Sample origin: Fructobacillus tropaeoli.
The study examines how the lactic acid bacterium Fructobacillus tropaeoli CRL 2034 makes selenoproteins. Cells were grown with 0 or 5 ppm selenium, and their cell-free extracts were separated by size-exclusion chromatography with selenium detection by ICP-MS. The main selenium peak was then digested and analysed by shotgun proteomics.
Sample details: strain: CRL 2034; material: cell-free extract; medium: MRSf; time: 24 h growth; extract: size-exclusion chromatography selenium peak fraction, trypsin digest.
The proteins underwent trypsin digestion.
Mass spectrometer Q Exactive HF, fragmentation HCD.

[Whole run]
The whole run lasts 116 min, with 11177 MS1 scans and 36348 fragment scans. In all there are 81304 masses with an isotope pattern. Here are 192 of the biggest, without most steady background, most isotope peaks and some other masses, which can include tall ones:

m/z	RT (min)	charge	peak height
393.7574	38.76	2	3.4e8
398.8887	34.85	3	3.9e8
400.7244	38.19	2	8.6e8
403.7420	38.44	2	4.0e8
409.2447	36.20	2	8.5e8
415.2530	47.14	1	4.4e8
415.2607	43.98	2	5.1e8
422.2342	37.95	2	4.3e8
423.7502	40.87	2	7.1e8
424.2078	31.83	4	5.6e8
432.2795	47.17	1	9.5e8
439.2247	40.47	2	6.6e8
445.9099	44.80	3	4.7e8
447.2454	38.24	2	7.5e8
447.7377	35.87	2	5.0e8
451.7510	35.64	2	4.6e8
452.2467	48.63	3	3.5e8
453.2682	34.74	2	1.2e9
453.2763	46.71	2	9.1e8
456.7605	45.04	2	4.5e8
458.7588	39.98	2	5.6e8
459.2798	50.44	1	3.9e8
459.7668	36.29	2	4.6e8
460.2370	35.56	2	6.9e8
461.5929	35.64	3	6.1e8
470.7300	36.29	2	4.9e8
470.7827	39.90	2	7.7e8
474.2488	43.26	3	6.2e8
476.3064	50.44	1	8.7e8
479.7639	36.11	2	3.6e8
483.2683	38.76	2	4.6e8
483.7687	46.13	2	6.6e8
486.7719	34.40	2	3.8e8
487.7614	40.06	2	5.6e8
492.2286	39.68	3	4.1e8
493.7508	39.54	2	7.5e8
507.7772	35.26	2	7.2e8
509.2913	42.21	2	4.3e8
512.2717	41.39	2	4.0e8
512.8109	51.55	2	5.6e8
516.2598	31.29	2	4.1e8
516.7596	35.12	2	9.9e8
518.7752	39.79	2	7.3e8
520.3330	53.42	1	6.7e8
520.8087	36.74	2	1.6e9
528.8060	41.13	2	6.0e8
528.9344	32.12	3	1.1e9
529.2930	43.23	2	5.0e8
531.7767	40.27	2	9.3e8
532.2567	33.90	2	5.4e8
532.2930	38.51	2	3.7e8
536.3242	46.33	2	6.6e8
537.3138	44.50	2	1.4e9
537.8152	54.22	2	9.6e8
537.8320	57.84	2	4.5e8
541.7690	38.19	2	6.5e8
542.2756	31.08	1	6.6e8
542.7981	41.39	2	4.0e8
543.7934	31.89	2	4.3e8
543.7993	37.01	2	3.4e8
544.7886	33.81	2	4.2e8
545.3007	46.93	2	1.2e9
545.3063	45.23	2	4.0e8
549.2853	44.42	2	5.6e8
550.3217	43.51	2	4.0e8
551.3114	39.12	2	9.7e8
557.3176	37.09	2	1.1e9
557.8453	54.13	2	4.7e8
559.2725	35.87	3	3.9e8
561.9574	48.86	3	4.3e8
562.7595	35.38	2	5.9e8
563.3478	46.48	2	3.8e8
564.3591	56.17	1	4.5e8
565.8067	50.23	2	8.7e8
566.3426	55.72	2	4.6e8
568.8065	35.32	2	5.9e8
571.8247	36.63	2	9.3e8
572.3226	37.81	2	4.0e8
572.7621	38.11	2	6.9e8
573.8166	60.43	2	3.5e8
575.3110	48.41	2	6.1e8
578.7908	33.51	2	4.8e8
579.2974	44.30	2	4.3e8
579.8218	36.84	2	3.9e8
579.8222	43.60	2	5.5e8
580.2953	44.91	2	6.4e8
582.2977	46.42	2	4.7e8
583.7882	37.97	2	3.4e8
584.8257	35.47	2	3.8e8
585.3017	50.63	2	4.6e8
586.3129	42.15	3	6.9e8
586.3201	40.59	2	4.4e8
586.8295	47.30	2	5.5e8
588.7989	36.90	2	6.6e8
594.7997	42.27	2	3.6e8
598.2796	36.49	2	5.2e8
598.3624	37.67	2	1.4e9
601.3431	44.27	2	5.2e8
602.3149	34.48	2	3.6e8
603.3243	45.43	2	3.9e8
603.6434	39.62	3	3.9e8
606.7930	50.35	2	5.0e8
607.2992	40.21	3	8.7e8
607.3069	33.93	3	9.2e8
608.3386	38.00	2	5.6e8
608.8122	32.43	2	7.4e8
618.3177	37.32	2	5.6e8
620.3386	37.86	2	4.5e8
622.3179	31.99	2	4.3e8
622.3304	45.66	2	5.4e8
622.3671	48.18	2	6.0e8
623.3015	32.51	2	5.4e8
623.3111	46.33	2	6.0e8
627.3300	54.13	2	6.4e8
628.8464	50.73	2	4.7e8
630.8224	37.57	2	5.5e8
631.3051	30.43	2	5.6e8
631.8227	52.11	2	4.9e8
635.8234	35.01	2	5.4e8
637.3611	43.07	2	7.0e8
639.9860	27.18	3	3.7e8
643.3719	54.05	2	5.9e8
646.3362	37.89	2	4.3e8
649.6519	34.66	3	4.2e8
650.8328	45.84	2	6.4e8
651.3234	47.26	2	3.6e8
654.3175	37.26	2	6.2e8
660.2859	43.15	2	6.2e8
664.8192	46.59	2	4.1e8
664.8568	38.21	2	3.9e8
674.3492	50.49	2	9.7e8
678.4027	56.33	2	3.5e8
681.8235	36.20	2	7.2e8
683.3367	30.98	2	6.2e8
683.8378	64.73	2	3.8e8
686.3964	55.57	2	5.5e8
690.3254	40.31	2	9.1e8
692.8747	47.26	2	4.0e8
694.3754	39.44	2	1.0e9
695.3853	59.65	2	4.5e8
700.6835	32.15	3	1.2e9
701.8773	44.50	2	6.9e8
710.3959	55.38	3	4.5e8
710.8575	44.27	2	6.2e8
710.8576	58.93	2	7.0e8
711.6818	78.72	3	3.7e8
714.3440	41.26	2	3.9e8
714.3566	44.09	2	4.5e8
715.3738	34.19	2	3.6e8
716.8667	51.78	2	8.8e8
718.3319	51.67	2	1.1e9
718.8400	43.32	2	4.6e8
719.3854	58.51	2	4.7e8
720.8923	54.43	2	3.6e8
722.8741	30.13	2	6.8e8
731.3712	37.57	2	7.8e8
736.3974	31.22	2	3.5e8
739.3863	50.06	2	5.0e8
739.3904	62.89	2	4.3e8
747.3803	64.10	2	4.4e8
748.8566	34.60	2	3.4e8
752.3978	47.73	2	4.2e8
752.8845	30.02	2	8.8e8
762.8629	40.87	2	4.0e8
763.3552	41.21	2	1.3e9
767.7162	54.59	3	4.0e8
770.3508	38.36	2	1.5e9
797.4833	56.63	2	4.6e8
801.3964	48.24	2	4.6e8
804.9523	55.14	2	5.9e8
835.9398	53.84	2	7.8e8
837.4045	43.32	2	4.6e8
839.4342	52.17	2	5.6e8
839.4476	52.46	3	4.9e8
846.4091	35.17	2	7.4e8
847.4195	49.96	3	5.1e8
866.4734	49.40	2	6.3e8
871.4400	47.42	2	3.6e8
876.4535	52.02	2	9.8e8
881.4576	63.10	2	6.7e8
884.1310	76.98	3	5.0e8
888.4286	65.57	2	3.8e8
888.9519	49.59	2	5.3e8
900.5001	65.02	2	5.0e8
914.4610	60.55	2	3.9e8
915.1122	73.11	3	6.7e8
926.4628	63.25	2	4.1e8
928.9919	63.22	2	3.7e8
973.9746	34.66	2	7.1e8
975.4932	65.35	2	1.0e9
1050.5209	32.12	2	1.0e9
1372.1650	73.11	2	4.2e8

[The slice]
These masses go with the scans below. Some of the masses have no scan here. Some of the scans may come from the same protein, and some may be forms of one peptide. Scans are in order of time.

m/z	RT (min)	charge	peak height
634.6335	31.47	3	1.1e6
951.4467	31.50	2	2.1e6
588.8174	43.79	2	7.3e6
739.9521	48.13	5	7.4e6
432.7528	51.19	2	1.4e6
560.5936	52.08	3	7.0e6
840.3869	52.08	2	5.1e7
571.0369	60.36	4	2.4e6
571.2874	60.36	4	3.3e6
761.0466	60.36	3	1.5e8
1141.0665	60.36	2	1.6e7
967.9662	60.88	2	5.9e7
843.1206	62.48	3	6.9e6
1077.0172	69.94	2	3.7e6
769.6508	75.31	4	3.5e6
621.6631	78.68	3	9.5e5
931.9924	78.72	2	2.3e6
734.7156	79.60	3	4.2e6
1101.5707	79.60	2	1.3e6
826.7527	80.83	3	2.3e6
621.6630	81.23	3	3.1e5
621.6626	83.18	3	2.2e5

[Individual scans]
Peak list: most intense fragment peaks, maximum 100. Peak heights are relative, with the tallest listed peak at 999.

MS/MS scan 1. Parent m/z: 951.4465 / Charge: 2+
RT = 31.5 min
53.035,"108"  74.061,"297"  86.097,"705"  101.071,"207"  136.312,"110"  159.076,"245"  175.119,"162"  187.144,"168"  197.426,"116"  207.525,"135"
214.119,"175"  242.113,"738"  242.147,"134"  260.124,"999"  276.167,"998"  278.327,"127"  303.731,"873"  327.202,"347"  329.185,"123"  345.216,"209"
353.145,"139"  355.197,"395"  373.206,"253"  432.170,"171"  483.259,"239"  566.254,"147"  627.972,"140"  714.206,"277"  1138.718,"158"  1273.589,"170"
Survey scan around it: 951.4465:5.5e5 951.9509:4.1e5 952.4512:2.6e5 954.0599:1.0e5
Rank 1: TGTLQSGSYVQNTSSDTR
Probability: 0.90
Source protein: Elongation factor G (fusA, A0A3F3HA15)
Assigned peaks:
mz,ion
74.061,a1
86.097,immonium L/I
101.071,immonium Q
159.076,b2
175.119,y1
242.113,b3-H2O
242.147,int(LQ)
260.124,b3
276.167,y2
345.216,a4
355.197,b4-H2O
373.206,b4
483.259,b5-H2O

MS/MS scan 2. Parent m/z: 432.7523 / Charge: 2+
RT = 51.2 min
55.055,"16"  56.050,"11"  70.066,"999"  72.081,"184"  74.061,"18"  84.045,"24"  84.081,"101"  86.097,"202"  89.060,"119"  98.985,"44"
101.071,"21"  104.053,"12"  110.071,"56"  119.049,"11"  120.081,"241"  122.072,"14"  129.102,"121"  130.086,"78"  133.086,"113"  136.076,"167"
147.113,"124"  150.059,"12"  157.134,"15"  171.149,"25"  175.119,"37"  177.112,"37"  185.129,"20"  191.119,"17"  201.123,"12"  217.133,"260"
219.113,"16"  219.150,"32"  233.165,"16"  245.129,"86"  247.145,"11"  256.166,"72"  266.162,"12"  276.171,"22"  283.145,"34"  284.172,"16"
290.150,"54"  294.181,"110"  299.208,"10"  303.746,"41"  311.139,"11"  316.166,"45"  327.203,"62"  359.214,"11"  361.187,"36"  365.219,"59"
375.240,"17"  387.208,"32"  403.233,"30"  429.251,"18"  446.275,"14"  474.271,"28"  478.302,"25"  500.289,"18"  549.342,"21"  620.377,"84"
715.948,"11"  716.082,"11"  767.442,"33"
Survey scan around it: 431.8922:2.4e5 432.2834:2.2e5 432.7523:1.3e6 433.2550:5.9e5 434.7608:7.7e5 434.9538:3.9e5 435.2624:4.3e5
Rank 1: PFAALAFK
Probability: 0.99
Source protein: Elongation factor G (fusA, A0A3F3HA15)
Assigned peaks:
mz,ion
70.066,immonium P
84.081,immonium K-NH3
86.097,immonium L/I
120.081,immonium F
129.102,y1-H2O
130.086,y1-NH3
147.113,y1
157.134,int(AL-CO)
185.129,int(AL)
191.119,int(FA-CO)
217.133,a2
219.113,int(FA)
245.129,b2
256.166,int(AAL)
276.171,y2-H2O
290.150,int(FAA)
294.181,y2
316.166,b3
327.203,int(AALA)
365.219,y3
403.233,int(FAAL)
478.302,y4
500.289,b5
549.342,y5
620.377,y6
767.442,y7

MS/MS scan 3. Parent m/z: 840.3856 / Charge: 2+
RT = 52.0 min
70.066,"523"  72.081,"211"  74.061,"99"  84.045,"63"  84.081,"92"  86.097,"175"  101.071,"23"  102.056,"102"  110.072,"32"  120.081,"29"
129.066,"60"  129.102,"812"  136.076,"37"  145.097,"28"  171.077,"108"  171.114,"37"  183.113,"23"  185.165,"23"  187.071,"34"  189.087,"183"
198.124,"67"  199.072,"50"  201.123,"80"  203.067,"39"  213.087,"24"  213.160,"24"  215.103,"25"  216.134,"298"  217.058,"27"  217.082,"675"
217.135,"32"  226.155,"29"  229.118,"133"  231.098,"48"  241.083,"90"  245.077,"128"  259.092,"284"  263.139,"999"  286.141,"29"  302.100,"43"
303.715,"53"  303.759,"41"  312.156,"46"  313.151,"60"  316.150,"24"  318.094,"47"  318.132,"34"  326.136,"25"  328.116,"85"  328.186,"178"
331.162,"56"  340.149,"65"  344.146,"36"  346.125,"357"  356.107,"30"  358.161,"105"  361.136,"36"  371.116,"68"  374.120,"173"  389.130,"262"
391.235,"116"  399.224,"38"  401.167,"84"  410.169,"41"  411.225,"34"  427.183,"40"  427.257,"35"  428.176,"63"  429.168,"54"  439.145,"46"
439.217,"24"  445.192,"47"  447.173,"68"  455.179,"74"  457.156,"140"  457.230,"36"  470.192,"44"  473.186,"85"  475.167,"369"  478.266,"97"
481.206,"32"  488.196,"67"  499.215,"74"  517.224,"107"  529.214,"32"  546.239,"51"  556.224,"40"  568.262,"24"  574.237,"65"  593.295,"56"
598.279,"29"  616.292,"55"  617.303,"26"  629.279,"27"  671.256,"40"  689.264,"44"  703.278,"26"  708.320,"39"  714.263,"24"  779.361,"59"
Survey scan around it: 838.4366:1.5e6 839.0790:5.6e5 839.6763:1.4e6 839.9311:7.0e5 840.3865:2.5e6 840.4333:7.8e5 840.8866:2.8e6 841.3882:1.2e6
Rank 1: TDEEVDLVADDSKPF
Probability: 0.99
Source protein: Elongation factor G (fusA, A0A3F3HA15)
Assigned peaks:
mz,ion
70.066,immonium P
72.081,immonium V
74.061,a1
84.045,immonium E-H2O
84.081,immonium K-NH3
86.097,immonium L/I
102.056,immonium E
120.081,immonium F
171.114,int(VA)
185.165,int(LV-CO)
187.071,int(AD)
189.087,a2
198.124,int(SK-H2O)
199.072,b2-H2O
201.123,int(EV-CO)
203.067,int(DS)
213.160,int(LV)
215.103,int(VD)
216.134,int(SK)
217.082,b2
217.135,int(SK) isotope
226.155,int(KP)
229.118,int(EV)
231.098,int(EE-CO)
241.083,int(EE-H2O)
245.077,int(DE)
259.092,int(EE)
263.139,y2
286.141,int(VAD)
302.100,int(ADD)
313.151,int(DSK-H2O)
318.094,int(DDS)
318.132,a3
326.136,int(EVD-H2O)
328.116,b3-H2O
328.186,int(VDL)
331.162,int(DSK)
340.149,int(EEV-H2O)
344.146,int(EVD)
346.125,b3
356.107,int(DEE-H2O)
358.161,int(EEV)
374.120,int(DEE)
389.130,int(ADDS)
391.235,y3
399.224,int(DLVA)
401.167,int(VADD)
427.257,int(VDLV)
447.173,a4
457.156,b4-H2O
457.230,int(EVDL)
473.186,int(DEEV)
475.167,b4
478.266,y4
546.239,a5
556.224,b5-H2O
574.237,b5
593.295,y5
671.256,b6-H2O
689.264,b6
708.320,y6
779.361,y7

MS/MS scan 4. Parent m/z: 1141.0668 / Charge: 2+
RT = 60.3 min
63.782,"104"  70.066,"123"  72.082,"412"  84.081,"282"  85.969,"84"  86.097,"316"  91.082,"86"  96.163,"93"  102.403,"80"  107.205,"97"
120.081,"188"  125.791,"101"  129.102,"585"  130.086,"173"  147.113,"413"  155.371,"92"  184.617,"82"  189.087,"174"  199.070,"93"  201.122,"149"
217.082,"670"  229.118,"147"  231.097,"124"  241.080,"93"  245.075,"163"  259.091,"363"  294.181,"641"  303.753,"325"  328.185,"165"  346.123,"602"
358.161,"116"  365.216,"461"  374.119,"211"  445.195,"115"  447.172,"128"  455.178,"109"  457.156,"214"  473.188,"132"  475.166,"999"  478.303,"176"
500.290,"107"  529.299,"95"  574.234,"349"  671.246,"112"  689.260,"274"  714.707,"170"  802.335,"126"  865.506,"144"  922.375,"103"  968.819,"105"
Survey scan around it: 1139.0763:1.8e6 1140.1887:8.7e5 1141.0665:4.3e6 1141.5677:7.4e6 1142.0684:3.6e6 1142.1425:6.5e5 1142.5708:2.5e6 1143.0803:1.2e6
Against scan 3, the neutral mass is about 601.36 Da heavier. The peaks in common include scan 3's b2, b3, b4, b5 and b6.
Rank 1: TDEEVDLVADDSKPFAALAFK
Probability: 0.99
Source protein: Elongation factor G (fusA, A0A3F3HA15)
Assigned peaks:
mz,ion
70.066,immonium P
72.082,immonium V
84.081,immonium K-NH3
86.097,immonium L/I
120.081,immonium F
129.102,y1-H2O
130.086,y1-NH3
147.113,y1
189.087,a2
199.070,b2-H2O
201.122,int(EV-CO)
217.082,b2
229.118,int(EV)
231.097,int(EE-CO)
241.080,int(EE-H2O)
245.075,int(DE)
259.091,int(EE)
294.181,y2
328.185,int(VDL)
346.123,b3
358.161,int(EEV)
365.216,y3
374.119,int(DEE)
447.172,a4
457.156,b4-H2O
473.188,int(DEEV)
475.166,b4
478.303,y4
574.234,b5
671.246,b6-H2O
689.260,b6
802.335,b7

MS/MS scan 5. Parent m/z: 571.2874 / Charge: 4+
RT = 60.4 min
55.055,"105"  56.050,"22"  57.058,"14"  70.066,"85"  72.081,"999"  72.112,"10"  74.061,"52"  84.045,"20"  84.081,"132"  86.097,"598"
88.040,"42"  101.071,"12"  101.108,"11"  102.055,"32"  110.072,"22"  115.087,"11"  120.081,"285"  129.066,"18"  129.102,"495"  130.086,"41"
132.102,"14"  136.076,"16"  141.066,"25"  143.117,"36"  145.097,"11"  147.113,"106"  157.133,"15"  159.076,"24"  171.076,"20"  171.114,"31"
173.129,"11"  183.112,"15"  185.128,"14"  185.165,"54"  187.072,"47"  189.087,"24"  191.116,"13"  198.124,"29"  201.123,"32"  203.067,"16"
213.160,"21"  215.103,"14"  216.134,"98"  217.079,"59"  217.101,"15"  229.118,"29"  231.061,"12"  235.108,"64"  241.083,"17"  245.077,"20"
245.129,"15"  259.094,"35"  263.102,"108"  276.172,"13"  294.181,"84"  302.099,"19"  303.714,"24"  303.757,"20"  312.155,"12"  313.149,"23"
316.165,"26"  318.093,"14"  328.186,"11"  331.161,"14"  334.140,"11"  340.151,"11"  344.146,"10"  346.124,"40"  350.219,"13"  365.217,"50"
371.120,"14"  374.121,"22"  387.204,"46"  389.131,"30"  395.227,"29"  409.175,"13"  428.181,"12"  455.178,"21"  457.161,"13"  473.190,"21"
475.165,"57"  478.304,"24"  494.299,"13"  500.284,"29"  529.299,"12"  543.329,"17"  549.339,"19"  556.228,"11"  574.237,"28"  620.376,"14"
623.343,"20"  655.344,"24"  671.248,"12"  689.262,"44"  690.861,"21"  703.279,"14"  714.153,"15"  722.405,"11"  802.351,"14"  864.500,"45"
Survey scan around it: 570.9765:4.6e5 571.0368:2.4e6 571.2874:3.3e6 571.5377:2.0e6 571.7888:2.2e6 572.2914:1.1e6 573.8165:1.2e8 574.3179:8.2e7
Rank 1: TDEEVDLVADDSKPFAALAFK selected as M+1
Probability: 0.99
Source protein: Elongation factor G (fusA, A0A3F3HA15)
Assigned peaks:
mz,ion
70.066,immonium P
72.081,immonium V
74.061,y1++
84.045,immonium E-H2O
84.081,immonium K-NH3
86.097,immonium L/I
88.040,immonium D
101.108,immonium K
102.055,immonium E
120.081,immonium F
129.102,y1-H2O
130.086,y1-NH3
143.117,int(VA-CO)
147.113,y1
157.133,int(AL-CO)
159.076,int(AD-CO)
171.114,int(VA)
183.112,y3++
185.128,int(AL)
185.165,int(LV-CO)
187.072,int(AD)
189.087,a2
198.124,int(SK-H2O)
201.123,int(EV-CO)
203.067,int(DS)
213.160,int(LV)
215.103,int(VD)
216.134,int(SK)
217.079,b2
229.118,int(EV)
231.061,int(DD)
241.083,int(EE-H2O)
245.077,int(DE)
245.129,int(PF)
259.094,int(EE)
276.172,y2-H2O
294.181,y2
302.099,int(ADD)
313.149,int(DSK-H2O)
316.165,int(PFA)
318.093,int(DDS)
328.186,int(VDL)
331.161,int(DSK)
344.146,int(EVD)
346.124,b3
365.217,y3
374.121,int(DEE)
387.204,int(PFAA)
389.131,int(ADDS)
473.190,int(DEEV)
475.165,b4
478.304,y4
500.284,int(PFAAL)
549.339,y5
556.228,b5-H2O
574.237,b5
620.376,y6
655.344,y12++
671.248,b6-H2O
689.262,b6
690.861,y13++
802.351,b7
864.500,y8

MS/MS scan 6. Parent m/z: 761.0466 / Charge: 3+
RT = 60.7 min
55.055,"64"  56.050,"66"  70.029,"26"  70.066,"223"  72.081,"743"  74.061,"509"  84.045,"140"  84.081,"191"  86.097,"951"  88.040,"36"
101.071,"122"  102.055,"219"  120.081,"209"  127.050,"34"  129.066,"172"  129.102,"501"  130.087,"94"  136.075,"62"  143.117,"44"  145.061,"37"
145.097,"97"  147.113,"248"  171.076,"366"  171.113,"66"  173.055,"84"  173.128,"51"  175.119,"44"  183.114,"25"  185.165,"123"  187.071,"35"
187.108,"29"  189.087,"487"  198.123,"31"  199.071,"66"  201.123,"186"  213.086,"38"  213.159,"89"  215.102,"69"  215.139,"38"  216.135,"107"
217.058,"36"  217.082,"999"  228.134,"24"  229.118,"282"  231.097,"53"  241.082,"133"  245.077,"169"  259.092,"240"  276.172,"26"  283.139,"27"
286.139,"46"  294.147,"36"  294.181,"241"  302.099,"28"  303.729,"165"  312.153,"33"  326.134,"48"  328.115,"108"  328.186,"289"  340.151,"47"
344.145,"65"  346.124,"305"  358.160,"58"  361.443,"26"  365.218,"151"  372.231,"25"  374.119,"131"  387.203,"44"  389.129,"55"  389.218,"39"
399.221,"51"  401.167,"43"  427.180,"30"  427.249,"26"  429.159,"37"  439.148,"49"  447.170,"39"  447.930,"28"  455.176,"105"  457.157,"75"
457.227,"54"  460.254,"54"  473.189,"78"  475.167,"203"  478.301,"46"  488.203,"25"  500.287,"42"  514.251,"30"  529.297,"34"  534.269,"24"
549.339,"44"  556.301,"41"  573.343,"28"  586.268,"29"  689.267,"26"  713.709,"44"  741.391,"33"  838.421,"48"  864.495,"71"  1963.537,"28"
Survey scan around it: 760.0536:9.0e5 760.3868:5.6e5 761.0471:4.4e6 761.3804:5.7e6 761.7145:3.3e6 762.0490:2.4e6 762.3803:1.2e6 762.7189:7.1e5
The same neutral mass as scan 4, in a different charge state and at about the same time. Recurring here: scan 4's b2, b3, b4, b6, y1, y2, y3 and y4.
Rank 1: TDEEVDLVADDSKPFAALAFK
Probability: 0.99
Source protein: Elongation factor G (fusA, A0A3F3HA15)
Assigned peaks:
mz,ion
70.066,immonium P
72.081,immonium V
74.061,y1++
84.045,immonium E-H2O
84.081,immonium K-NH3
86.097,immonium L/I
88.040,immonium D
102.055,immonium E
120.081,immonium F
129.102,y1-H2O
130.087,y1-NH3
143.117,int(VA-CO)
147.113,y1
171.113,int(VA)
183.114,y3++
185.165,int(LV-CO)
187.071,int(AD)
187.108,int(VD-CO)
189.087,a2
198.123,int(SK-H2O)
199.071,b2-H2O
201.123,int(EV-CO)
213.159,int(LV)
215.102,int(VD)
216.135,int(SK)
217.082,b2
229.118,int(EV)
231.097,int(EE-CO)
241.082,int(EE-H2O)
245.077,int(DE)
259.092,int(EE)
276.172,y2-H2O
286.139,int(VAD)
294.181,y2
302.099,int(ADD)
326.134,int(EVD-H2O)
328.115,b3-H2O
328.186,int(VDL)
340.151,int(EEV-H2O)
344.145,int(EVD)
346.124,b3
358.160,int(EEV)
365.218,y3
374.119,int(DEE)
387.203,int(PFAA)
389.129,int(ADDS)
399.221,int(DLVA)
401.167,int(VADD)
447.170,a4
457.157,b4-H2O
457.227,int(EVDL)
473.189,int(DEEV)
475.167,b4
478.301,y4
500.287,int(PFAAL)
549.339,y5
689.267,b6
864.495,y8
Another precursor seems to contribute: FLQAIEDGDQDVLPGQFYAR [z=3] - y1 175.119, b3 389.218, b4 460.254, b5 573.343, y7 838.421

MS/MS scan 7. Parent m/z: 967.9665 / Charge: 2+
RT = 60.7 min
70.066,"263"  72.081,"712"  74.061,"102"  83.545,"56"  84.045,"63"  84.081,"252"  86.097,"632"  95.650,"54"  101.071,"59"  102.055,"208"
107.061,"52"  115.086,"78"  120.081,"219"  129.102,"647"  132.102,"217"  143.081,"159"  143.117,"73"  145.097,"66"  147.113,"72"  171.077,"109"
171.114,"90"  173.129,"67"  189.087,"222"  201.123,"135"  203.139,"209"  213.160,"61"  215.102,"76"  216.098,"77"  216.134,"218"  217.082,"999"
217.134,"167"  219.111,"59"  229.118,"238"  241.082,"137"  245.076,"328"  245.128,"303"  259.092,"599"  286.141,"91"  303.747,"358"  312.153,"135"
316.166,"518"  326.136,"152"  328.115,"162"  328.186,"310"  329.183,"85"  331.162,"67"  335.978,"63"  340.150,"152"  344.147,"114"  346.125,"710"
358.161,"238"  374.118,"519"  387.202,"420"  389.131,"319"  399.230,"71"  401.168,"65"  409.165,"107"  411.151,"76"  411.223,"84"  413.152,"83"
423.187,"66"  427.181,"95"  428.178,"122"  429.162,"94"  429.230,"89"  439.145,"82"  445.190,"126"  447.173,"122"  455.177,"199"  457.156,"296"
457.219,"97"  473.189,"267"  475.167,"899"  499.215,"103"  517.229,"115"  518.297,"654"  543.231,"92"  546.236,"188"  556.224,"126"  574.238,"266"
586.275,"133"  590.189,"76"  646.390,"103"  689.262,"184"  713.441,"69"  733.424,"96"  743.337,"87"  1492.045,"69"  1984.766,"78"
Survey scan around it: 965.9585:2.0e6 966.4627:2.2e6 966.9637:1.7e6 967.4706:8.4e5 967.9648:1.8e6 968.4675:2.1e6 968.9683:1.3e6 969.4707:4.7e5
Against scan 3, the neutral mass is about 255.16 Da heavier. Recurring here: scan 3's b2, b3, b4, b5 and b6. Shifted by that mass: that scan's y2 to 518.297 (y5 here), y3 to 646.390 (y6 here), y4 to 733.424 (y7 here).
Rank 1: TDEEVDLVADDSKPFAAL
Probability: 0.99
Source protein: Elongation factor G (fusA, A0A3F3HA15)
Assigned peaks:
mz,ion
70.066,immonium P
72.081,immonium V
74.061,a1
84.045,immonium E-H2O
84.081,immonium K-NH3
86.097,immonium L/I
102.055,immonium E
120.081,immonium F
132.102,y1
189.087,a2
203.139,y2
217.082,b2
286.141,int(VAD)
316.166,int(PFA)
326.136,int(EVD-H2O)
328.115,b3-H2O
328.186,int(VDL)
331.162,int(DSK)
340.150,int(EEV-H2O)
344.147,int(EVD)
346.125,b3
358.161,int(EEV)
374.118,int(DEE)
387.202,int(PFAA)
389.131,int(ADDS)
401.168,int(VADD)
447.173,a4
457.156,b4-H2O
473.189,int(DEEV)
475.167,b4
518.297,y5
556.224,b5-H2O
574.238,b5
646.390,y6
689.262,b6
733.424,y7

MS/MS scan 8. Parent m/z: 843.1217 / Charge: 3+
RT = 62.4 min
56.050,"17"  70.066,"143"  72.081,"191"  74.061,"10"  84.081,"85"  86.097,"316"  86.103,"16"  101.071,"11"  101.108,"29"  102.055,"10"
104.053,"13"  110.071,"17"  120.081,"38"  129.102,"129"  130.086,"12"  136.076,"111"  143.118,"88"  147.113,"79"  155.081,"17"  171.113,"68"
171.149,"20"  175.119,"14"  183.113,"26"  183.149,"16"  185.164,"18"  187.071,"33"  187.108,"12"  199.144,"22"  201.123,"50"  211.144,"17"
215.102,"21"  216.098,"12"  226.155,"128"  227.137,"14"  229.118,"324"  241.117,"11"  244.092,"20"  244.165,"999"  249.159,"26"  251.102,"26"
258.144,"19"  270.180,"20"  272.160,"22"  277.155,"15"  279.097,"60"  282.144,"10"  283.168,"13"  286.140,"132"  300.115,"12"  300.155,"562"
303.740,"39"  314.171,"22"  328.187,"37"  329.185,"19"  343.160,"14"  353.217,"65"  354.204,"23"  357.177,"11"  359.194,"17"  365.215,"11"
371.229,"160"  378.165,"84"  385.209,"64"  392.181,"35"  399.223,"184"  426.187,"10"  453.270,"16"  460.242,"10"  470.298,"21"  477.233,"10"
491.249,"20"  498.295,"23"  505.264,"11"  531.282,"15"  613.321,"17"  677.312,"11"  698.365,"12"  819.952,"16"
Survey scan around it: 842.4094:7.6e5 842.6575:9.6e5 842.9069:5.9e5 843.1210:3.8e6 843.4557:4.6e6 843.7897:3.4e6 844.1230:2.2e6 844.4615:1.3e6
Rank 1: LDAVVDYLPGPLEVRPYVATDPK
Probability: 0.99
Source protein: Elongation factor G (fusA, A0A3F3HA15)
Assigned peaks:
mz,ion
70.066,immonium P
72.081,immonium V
74.061,y1++
84.081,immonium K-NH3
86.097,immonium L/I
101.108,immonium K
102.055,immonium E
129.102,y1-H2O
130.086,y1-NH3
136.076,immonium Y
143.118,int(AV-CO)
147.113,y1
155.081,int(PG)
171.113,int(AV)
171.149,int(VV-CO)
183.149,int(LP-CO)
187.071,int(DA)
187.108,int(VD-CO)
199.144,int(VV)
201.123,a2
211.144,int(LP)
215.102,int(VD)
226.155,y2-H2O
227.137,y2-NH3
229.118,b2
244.165,y2
249.159,int(YL-CO)
251.102,int(DY-CO)
270.180,int(AVV)
272.160,a3
277.155,int(YL)
279.097,int(DY)
282.144,b3-H2O
286.140,int(DAV)
300.155,b3
314.171,int(VVD)
359.194,y3
371.229,a4
378.165,int(VDY)
385.209,int(DAVV)
392.181,int(DYL)
399.223,b4
460.242,y4
470.298,a5
477.233,int(VVDY)
491.249,int(VDYL)
498.295,b5
531.282,y5
613.321,b6
819.952,y15++

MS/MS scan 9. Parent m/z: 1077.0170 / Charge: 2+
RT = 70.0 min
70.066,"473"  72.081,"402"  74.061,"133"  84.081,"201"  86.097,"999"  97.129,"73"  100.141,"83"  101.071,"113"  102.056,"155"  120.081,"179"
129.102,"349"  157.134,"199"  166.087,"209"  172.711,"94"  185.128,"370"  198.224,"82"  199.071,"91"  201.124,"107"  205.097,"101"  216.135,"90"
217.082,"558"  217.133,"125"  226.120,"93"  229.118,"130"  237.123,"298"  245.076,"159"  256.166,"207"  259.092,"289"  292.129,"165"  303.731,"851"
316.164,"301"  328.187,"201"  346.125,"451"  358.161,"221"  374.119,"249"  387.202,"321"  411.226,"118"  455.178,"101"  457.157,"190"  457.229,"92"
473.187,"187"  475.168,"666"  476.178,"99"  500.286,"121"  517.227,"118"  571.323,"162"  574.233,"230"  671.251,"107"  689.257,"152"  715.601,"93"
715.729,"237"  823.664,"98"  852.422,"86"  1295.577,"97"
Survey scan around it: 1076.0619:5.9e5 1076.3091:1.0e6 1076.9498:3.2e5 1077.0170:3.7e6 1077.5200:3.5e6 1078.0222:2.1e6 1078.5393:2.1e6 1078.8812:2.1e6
Against scan 6, the neutral mass is about 128.10 Da lighter. Shared peaks include that scan's b2, b3, b4 and b6. Shifted by that mass: scan 6's y2 to 166.087 (y1 here), y3 to 237.123 (y2 here).
Rank 1: TDEEVDLVADDSKPFAALAF
Probability: 0.90
Source protein: Elongation factor G (fusA, A0A3F3HA15)
Assigned peaks:
mz,ion
70.066,immonium P
72.081,immonium V
74.061,a1
84.081,immonium K-NH3
86.097,immonium L/I
102.056,immonium E
120.081,immonium F
157.134,int(AL-CO)
166.087,y1
185.128,int(AL)
199.071,b2-H2O
201.124,int(EV-CO)
216.135,int(SK)
217.082,b2
229.118,int(EV)
237.123,y2
245.076,int(DE)
256.166,int(AAL)
259.092,int(EE)
316.164,int(PFA)
328.187,int(VDL)
346.125,b3
358.161,int(EEV)
374.119,int(DEE)
387.202,int(PFAA)
457.157,b4-H2O
457.229,int(EVDL)
473.187,int(DEEV)
475.168,b4
500.286,int(PFAAL)
571.323,int(PFAALA)
574.233,b5
671.251,b6-H2O
689.257,b6

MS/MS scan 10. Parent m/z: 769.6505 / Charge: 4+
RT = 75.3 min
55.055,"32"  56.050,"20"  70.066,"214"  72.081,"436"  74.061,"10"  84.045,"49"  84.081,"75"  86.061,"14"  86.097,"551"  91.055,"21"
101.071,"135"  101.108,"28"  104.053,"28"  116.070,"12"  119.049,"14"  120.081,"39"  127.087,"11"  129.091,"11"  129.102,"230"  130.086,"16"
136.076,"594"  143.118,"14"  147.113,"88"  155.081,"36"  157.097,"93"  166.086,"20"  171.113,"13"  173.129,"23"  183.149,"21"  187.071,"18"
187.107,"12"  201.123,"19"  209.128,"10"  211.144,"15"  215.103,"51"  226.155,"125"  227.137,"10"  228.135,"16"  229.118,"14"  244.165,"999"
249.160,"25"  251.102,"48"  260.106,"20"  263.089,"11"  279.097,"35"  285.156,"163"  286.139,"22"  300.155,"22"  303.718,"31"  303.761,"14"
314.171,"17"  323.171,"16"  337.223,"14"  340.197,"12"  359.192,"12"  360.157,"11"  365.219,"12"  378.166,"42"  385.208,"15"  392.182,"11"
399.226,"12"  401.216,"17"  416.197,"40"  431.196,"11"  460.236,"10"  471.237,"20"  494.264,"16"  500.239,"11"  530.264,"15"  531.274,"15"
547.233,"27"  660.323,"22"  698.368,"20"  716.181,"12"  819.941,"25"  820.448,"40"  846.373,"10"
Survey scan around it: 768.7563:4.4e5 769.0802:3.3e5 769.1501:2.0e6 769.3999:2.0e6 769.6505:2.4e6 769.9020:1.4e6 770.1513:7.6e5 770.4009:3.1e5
Rank 1: GVQMMLDAVVDYLPGPLEVRPYVATDPK selected as M+2
Probability: 0.90
Source protein: Elongation factor G (fusA, A0A3F3HA15)
Assigned peaks:
mz,ion
70.066,immonium P
72.081,immonium V
74.061,y1++
84.045,immonium E-H2O
84.081,immonium K-NH3
86.097,immonium L/I
101.071,immonium Q
101.108,immonium K
104.053,immonium M
127.087,int(PG-CO)
129.102,a2
130.086,y1-NH3
136.076,immonium Y
143.118,int(AV-CO)
147.113,y1
155.081,int(PG)
157.097,b2
171.113,int(AV)
183.149,int(LP-CO)
187.071,int(DA)
187.107,int(VD-CO)
201.123,int(LD-CO)
211.144,int(LP)
215.103,int(VD)
226.155,y2-H2O
227.137,y2-NH3
228.135,int(VQ)
229.118,int(LD)
244.165,y2
251.102,int(DY-CO)
260.106,int(QM)
263.089,int(MM)
279.097,int(DY)
285.156,b3
286.139,int(DAV)
300.155,int(LDA)
314.171,int(VVD)
359.192,y3
360.157,int(MLD)
365.219,int(LPGP)
378.166,int(VDY)
385.208,int(DAVV)
392.182,int(DYL)
399.226,int(LDAV)
416.197,b4
431.196,int(MLDA)
460.236,y4
494.264,int(PGPLE)
531.274,y5
547.233,b5
660.323,b6
819.941,y15++
820.448,y15++ isotope
846.373,b8

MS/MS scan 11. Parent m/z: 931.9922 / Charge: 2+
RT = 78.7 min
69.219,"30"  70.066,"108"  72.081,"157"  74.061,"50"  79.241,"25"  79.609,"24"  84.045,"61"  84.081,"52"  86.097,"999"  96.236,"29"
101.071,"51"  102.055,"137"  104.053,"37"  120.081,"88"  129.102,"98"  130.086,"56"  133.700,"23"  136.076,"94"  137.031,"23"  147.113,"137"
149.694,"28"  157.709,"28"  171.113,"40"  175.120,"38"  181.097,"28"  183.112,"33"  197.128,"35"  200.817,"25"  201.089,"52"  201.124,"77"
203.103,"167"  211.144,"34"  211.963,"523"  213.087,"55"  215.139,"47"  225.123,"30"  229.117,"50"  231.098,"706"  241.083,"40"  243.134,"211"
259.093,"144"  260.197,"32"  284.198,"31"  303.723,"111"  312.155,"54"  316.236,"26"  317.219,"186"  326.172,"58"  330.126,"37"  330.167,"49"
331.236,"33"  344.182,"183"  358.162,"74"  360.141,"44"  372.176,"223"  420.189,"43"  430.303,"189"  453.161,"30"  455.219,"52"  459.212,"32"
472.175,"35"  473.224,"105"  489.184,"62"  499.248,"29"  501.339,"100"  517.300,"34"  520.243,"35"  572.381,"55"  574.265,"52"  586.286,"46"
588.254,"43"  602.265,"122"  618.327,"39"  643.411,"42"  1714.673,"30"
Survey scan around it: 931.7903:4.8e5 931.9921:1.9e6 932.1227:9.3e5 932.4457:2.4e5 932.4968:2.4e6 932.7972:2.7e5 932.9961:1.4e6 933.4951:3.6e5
Rank 1: TEIEEVFSGDIAAAIGLK
Probability: 0.99
Source protein: Elongation factor G (fusA, A0A3F3HA15)
Assigned peaks:
mz,ion
72.081,immonium V
74.061,a1
84.045,immonium E-H2O
84.081,immonium K-NH3
86.097,immonium L/I
102.055,immonium E
120.081,immonium F
129.102,y1-H2O
130.086,y1-NH3
147.113,y1
171.113,int(IG)
201.124,int(EV-CO)
203.103,a2
213.087,b2-H2O
215.139,int(EI-CO)
225.123,int(EI-H2O)
229.117,int(EV)
231.098,b2
241.083,int(EE-H2O)
243.134,int(EI)
259.093,int(EE)
260.197,y2
284.198,int(IGL)
317.219,y3
326.172,b3-H2O
344.182,b3
358.162,int(EEV)
372.176,int(EIE)
430.303,y4
455.219,b4-H2O
473.224,b4
501.339,y5
572.381,y6
602.265,b5
643.411,y7

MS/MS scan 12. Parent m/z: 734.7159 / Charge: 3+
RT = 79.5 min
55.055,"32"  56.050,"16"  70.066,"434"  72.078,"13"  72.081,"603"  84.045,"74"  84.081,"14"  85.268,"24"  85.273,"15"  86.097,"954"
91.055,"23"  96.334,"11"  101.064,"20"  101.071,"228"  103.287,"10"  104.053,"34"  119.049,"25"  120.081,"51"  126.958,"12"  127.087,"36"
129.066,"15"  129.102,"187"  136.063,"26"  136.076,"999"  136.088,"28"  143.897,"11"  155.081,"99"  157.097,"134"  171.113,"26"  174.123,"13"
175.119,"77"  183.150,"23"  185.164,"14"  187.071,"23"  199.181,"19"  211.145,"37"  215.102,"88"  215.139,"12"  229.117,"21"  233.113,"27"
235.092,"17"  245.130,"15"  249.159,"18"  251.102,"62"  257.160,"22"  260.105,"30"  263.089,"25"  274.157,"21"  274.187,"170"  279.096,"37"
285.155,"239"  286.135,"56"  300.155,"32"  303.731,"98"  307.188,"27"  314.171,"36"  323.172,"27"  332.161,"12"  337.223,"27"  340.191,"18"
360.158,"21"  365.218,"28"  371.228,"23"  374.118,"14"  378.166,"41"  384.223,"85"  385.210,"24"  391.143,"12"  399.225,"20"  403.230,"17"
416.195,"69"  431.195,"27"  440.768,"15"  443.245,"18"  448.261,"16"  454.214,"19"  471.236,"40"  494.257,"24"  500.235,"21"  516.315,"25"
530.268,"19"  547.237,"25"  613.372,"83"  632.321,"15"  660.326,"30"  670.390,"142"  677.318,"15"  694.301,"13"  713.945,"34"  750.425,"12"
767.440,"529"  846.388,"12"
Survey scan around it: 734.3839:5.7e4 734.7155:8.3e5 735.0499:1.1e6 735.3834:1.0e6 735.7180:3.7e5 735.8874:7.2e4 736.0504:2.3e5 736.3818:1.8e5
Rank 1: GVQMMLDAVVDYLPGPLEVR
Probability: 0.99
Source protein: Elongation factor G (fusA, A0A3F3HA15)
Assigned peaks:
mz,ion
70.066,immonium P
72.081,immonium V
84.045,immonium E-H2O
86.097,immonium L/I
101.071,immonium Q
104.053,immonium M
127.087,int(PG-CO)
129.102,a2
136.076,immonium Y
155.081,int(PG)
157.097,b2
171.113,int(AV)
175.119,y1
183.150,int(LP-CO)
187.071,int(DA)
211.145,int(LP)
215.102,int(VD)
229.117,int(LD)
235.092,int(MM-CO)
245.130,int(ML)
251.102,int(DY-CO)
257.160,a3
260.105,int(QM)
263.089,int(MM)
274.187,y2
279.096,int(DY)
285.155,b3
300.155,int(LDA)
307.188,y5++
314.171,int(VVD)
360.158,int(MLD)
365.218,int(LPGP)
378.166,int(VDY)
384.223,y7++
385.210,int(DAVV)
399.225,int(LDAV)
403.230,y3
416.195,b4
431.195,int(MLDA)
440.768,y8++
494.257,int(PGPLE)
516.315,y4
547.237,b5
613.372,y5
660.326,b6
670.390,y6
750.425,y7-NH3
767.440,y7
846.388,b8

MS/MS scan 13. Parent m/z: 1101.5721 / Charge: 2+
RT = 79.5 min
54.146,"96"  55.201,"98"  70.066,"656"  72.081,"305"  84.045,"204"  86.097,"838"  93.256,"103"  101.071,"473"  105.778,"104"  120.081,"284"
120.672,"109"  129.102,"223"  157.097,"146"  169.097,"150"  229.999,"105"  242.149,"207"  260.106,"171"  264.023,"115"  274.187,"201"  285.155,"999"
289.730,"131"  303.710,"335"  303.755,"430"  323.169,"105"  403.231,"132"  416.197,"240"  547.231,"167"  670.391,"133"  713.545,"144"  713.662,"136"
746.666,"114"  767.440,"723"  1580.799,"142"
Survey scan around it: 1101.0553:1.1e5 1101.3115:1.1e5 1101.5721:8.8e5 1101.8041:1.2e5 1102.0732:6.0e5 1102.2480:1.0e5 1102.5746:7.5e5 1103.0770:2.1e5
Same neutral mass as scan 12, at another charge and at about the same time. The peaks in common include that scan's b2, b3, b4, b5, y2, y3, y6 and y7.
Rank 1: GVQMMLDAVVDYLPGPLEVR
Probability: 0.90
Source protein: Elongation factor G (fusA, A0A3F3HA15)
Assigned peaks:
mz,ion
70.066,immonium P
72.081,immonium V
84.045,immonium E-H2O
86.097,immonium L/I
101.071,immonium Q
129.102,a2
157.097,b2
260.106,int(QM)
274.187,y2
285.155,b3
403.231,y3
416.197,b4
547.231,b5
670.391,y6
767.440,y7

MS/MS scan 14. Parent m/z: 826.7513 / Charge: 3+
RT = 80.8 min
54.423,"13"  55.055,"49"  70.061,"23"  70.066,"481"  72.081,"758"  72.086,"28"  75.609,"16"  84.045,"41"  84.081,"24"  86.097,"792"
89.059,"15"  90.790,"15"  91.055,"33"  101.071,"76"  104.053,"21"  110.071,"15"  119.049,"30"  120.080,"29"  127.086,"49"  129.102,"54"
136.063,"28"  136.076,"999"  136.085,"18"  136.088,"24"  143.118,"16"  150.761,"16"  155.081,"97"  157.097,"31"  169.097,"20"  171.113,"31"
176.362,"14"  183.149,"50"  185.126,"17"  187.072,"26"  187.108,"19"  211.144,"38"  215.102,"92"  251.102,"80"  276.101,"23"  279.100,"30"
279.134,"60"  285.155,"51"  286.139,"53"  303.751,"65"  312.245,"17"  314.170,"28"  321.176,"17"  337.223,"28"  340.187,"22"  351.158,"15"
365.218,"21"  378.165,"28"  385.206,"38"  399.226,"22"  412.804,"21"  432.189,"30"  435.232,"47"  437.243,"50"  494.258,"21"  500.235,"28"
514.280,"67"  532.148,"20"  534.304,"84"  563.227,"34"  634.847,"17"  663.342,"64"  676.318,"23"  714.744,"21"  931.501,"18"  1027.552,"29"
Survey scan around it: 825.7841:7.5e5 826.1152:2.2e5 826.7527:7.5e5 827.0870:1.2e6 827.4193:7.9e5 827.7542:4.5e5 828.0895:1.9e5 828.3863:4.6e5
Rank 1: GVQM[Oxidation]MLDAVVDYLPGPLEVRPY
Probability: 0.85
Other candidates: GVQMM[Oxidation]LDAVVDYLPGPLEVRPY [0.05]
Source protein: Elongation factor G (fusA, A0A3F3HA15)
Assigned peaks under the best match:
mz,ion
70.066,immonium P
72.081,immonium V
84.045,immonium E-H2O
86.097,immonium L/I
101.071,immonium Q
104.053,immonium M
127.086,int(PG-CO)
129.102,a2
136.076,immonium Y
143.118,int(AV-CO)
155.081,int(PG)
157.097,b2
171.113,int(AV)
183.149,int(LP-CO)
187.072,int(DA)
187.108,int(VD-CO)
211.144,int(LP)
215.102,int(VD)
276.101,int(QM[Oxidation])
279.134,y2
285.155,b3
286.139,int(DAV)
314.170,int(VVD)
340.187,int(PLE)
365.218,int(LPGP)
378.165,int(VDY)
385.206,int(DAVV)
432.189,b4
435.232,y3
437.243,y7++
494.258,int(PGPLE)
514.280,y9++
534.304,y4
563.227,b5
663.342,y5
676.318,b6
1027.552,y9

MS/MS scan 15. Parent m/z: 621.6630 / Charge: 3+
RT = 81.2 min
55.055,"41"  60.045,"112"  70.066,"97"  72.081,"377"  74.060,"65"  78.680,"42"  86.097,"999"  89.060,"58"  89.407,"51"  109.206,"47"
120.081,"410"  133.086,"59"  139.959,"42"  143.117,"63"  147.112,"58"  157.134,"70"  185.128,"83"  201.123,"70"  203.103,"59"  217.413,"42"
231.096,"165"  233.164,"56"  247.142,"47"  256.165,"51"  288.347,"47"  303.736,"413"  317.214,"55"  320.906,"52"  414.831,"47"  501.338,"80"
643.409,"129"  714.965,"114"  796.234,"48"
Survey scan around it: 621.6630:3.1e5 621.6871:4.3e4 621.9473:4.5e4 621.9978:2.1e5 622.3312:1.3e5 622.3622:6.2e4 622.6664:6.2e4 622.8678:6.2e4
The same neutral mass as scan 11, at another charge, but 3 min later. Recurring here: that scan's b2, y1, y3, y5 and y7.
Rank 1: TEIEEVFSGDIAAAIGLK
Probability: 0.90
Source protein: Elongation factor G (fusA, A0A3F3HA15)
Assigned peaks:
mz,ion
60.045,immonium S
72.081,immonium V
74.060,y1++
86.097,immonium L/I
120.081,immonium F
147.112,y1
157.134,int(IA-CO)
185.128,int(IA)
203.103,a2
231.096,b2
247.142,int(VF)
256.165,int(IAA)
317.214,y3
501.338,y5
643.409,y7

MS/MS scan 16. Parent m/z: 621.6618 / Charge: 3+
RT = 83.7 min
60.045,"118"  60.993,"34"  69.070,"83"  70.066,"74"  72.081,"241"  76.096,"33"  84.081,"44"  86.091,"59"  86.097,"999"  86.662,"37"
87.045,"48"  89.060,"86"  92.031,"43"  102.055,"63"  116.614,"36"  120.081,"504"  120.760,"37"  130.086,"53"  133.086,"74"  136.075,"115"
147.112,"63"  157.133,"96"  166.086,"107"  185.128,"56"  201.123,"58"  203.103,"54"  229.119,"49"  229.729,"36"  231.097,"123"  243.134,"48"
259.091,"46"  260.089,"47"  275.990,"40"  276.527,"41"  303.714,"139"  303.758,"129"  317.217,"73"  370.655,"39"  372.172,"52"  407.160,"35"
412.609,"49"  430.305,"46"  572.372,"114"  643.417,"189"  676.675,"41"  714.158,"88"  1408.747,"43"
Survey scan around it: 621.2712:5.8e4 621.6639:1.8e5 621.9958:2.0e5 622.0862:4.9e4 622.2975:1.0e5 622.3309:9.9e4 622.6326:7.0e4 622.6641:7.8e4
The same precursor as scan 15, but 2 min later. Shared peaks include that scan's b2, y1, y3 and y7.
Rank 1: TEIEEVFSGDIAAAIGLK
Probability: 0.90
Source protein: Elongation factor G (fusA, A0A3F3HA15)
Assigned peaks:
mz,ion
60.045,immonium S
72.081,immonium V
84.081,immonium K-NH3
86.097,immonium L/I
102.055,immonium E
120.081,immonium F
130.086,y1-NH3
147.112,y1
157.133,int(IA-CO)
185.128,int(IA)
201.123,int(EV-CO)
203.103,a2
229.119,int(EV)
231.097,b2
243.134,int(EI)
259.091,int(EE)
260.089,int(SGD)
317.217,y3
372.172,int(EIE)
430.305,y4
572.372,y6
643.417,y7

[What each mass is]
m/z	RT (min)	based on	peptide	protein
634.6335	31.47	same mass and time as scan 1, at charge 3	TGTLQSGSYVQNTSSDTR	fusA
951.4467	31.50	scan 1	TGTLQSGSYVQNTSSDTR	fusA
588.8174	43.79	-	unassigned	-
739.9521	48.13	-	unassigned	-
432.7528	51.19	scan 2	PFAALAFK	fusA
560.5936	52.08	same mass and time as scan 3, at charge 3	TDEEVDLVADDSKPF	fusA
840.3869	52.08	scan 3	TDEEVDLVADDSKPF	fusA
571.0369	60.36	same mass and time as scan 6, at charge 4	TDEEVDLVADDSKPFAALAFK	fusA
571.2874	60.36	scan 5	TDEEVDLVADDSKPFAALAFK selected as M+1	fusA
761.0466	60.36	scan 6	TDEEVDLVADDSKPFAALAFK	fusA
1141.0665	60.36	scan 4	TDEEVDLVADDSKPFAALAFK	fusA
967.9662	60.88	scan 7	TDEEVDLVADDSKPFAAL	fusA
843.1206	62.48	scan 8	LDAVVDYLPGPLEVRPYVATDPK	fusA
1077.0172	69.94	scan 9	TDEEVDLVADDSKPFAALAF	fusA
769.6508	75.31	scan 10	GVQMMLDAVVDYLPGPLEVRPYVATDPK selected as M+2	fusA
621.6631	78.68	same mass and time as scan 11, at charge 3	TEIEEVFSGDIAAAIGLK	fusA
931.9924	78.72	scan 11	TEIEEVFSGDIAAAIGLK	fusA
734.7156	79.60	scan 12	GVQMMLDAVVDYLPGPLEVR	fusA
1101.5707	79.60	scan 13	GVQMMLDAVVDYLPGPLEVR	fusA
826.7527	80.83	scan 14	GVQM[Oxidation]MLDAVVDYLPGPLEVRPY (site uncertain)	fusA
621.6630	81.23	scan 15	TEIEEVFSGDIAAAIGLK	fusA
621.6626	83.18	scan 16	TEIEEVFSGDIAAAIGLK	fusA

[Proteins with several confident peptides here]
- Scans 1, 2, 3, 4, 5, 6, 7, 8, 9, 10, 11, 12, 13, 14, 15 and 16: 11 peptides of Elongation factor G (fusA, A0A3F3HA15). These scans cover residues 276-324, 341-358 and 373-390 of its 703 residues.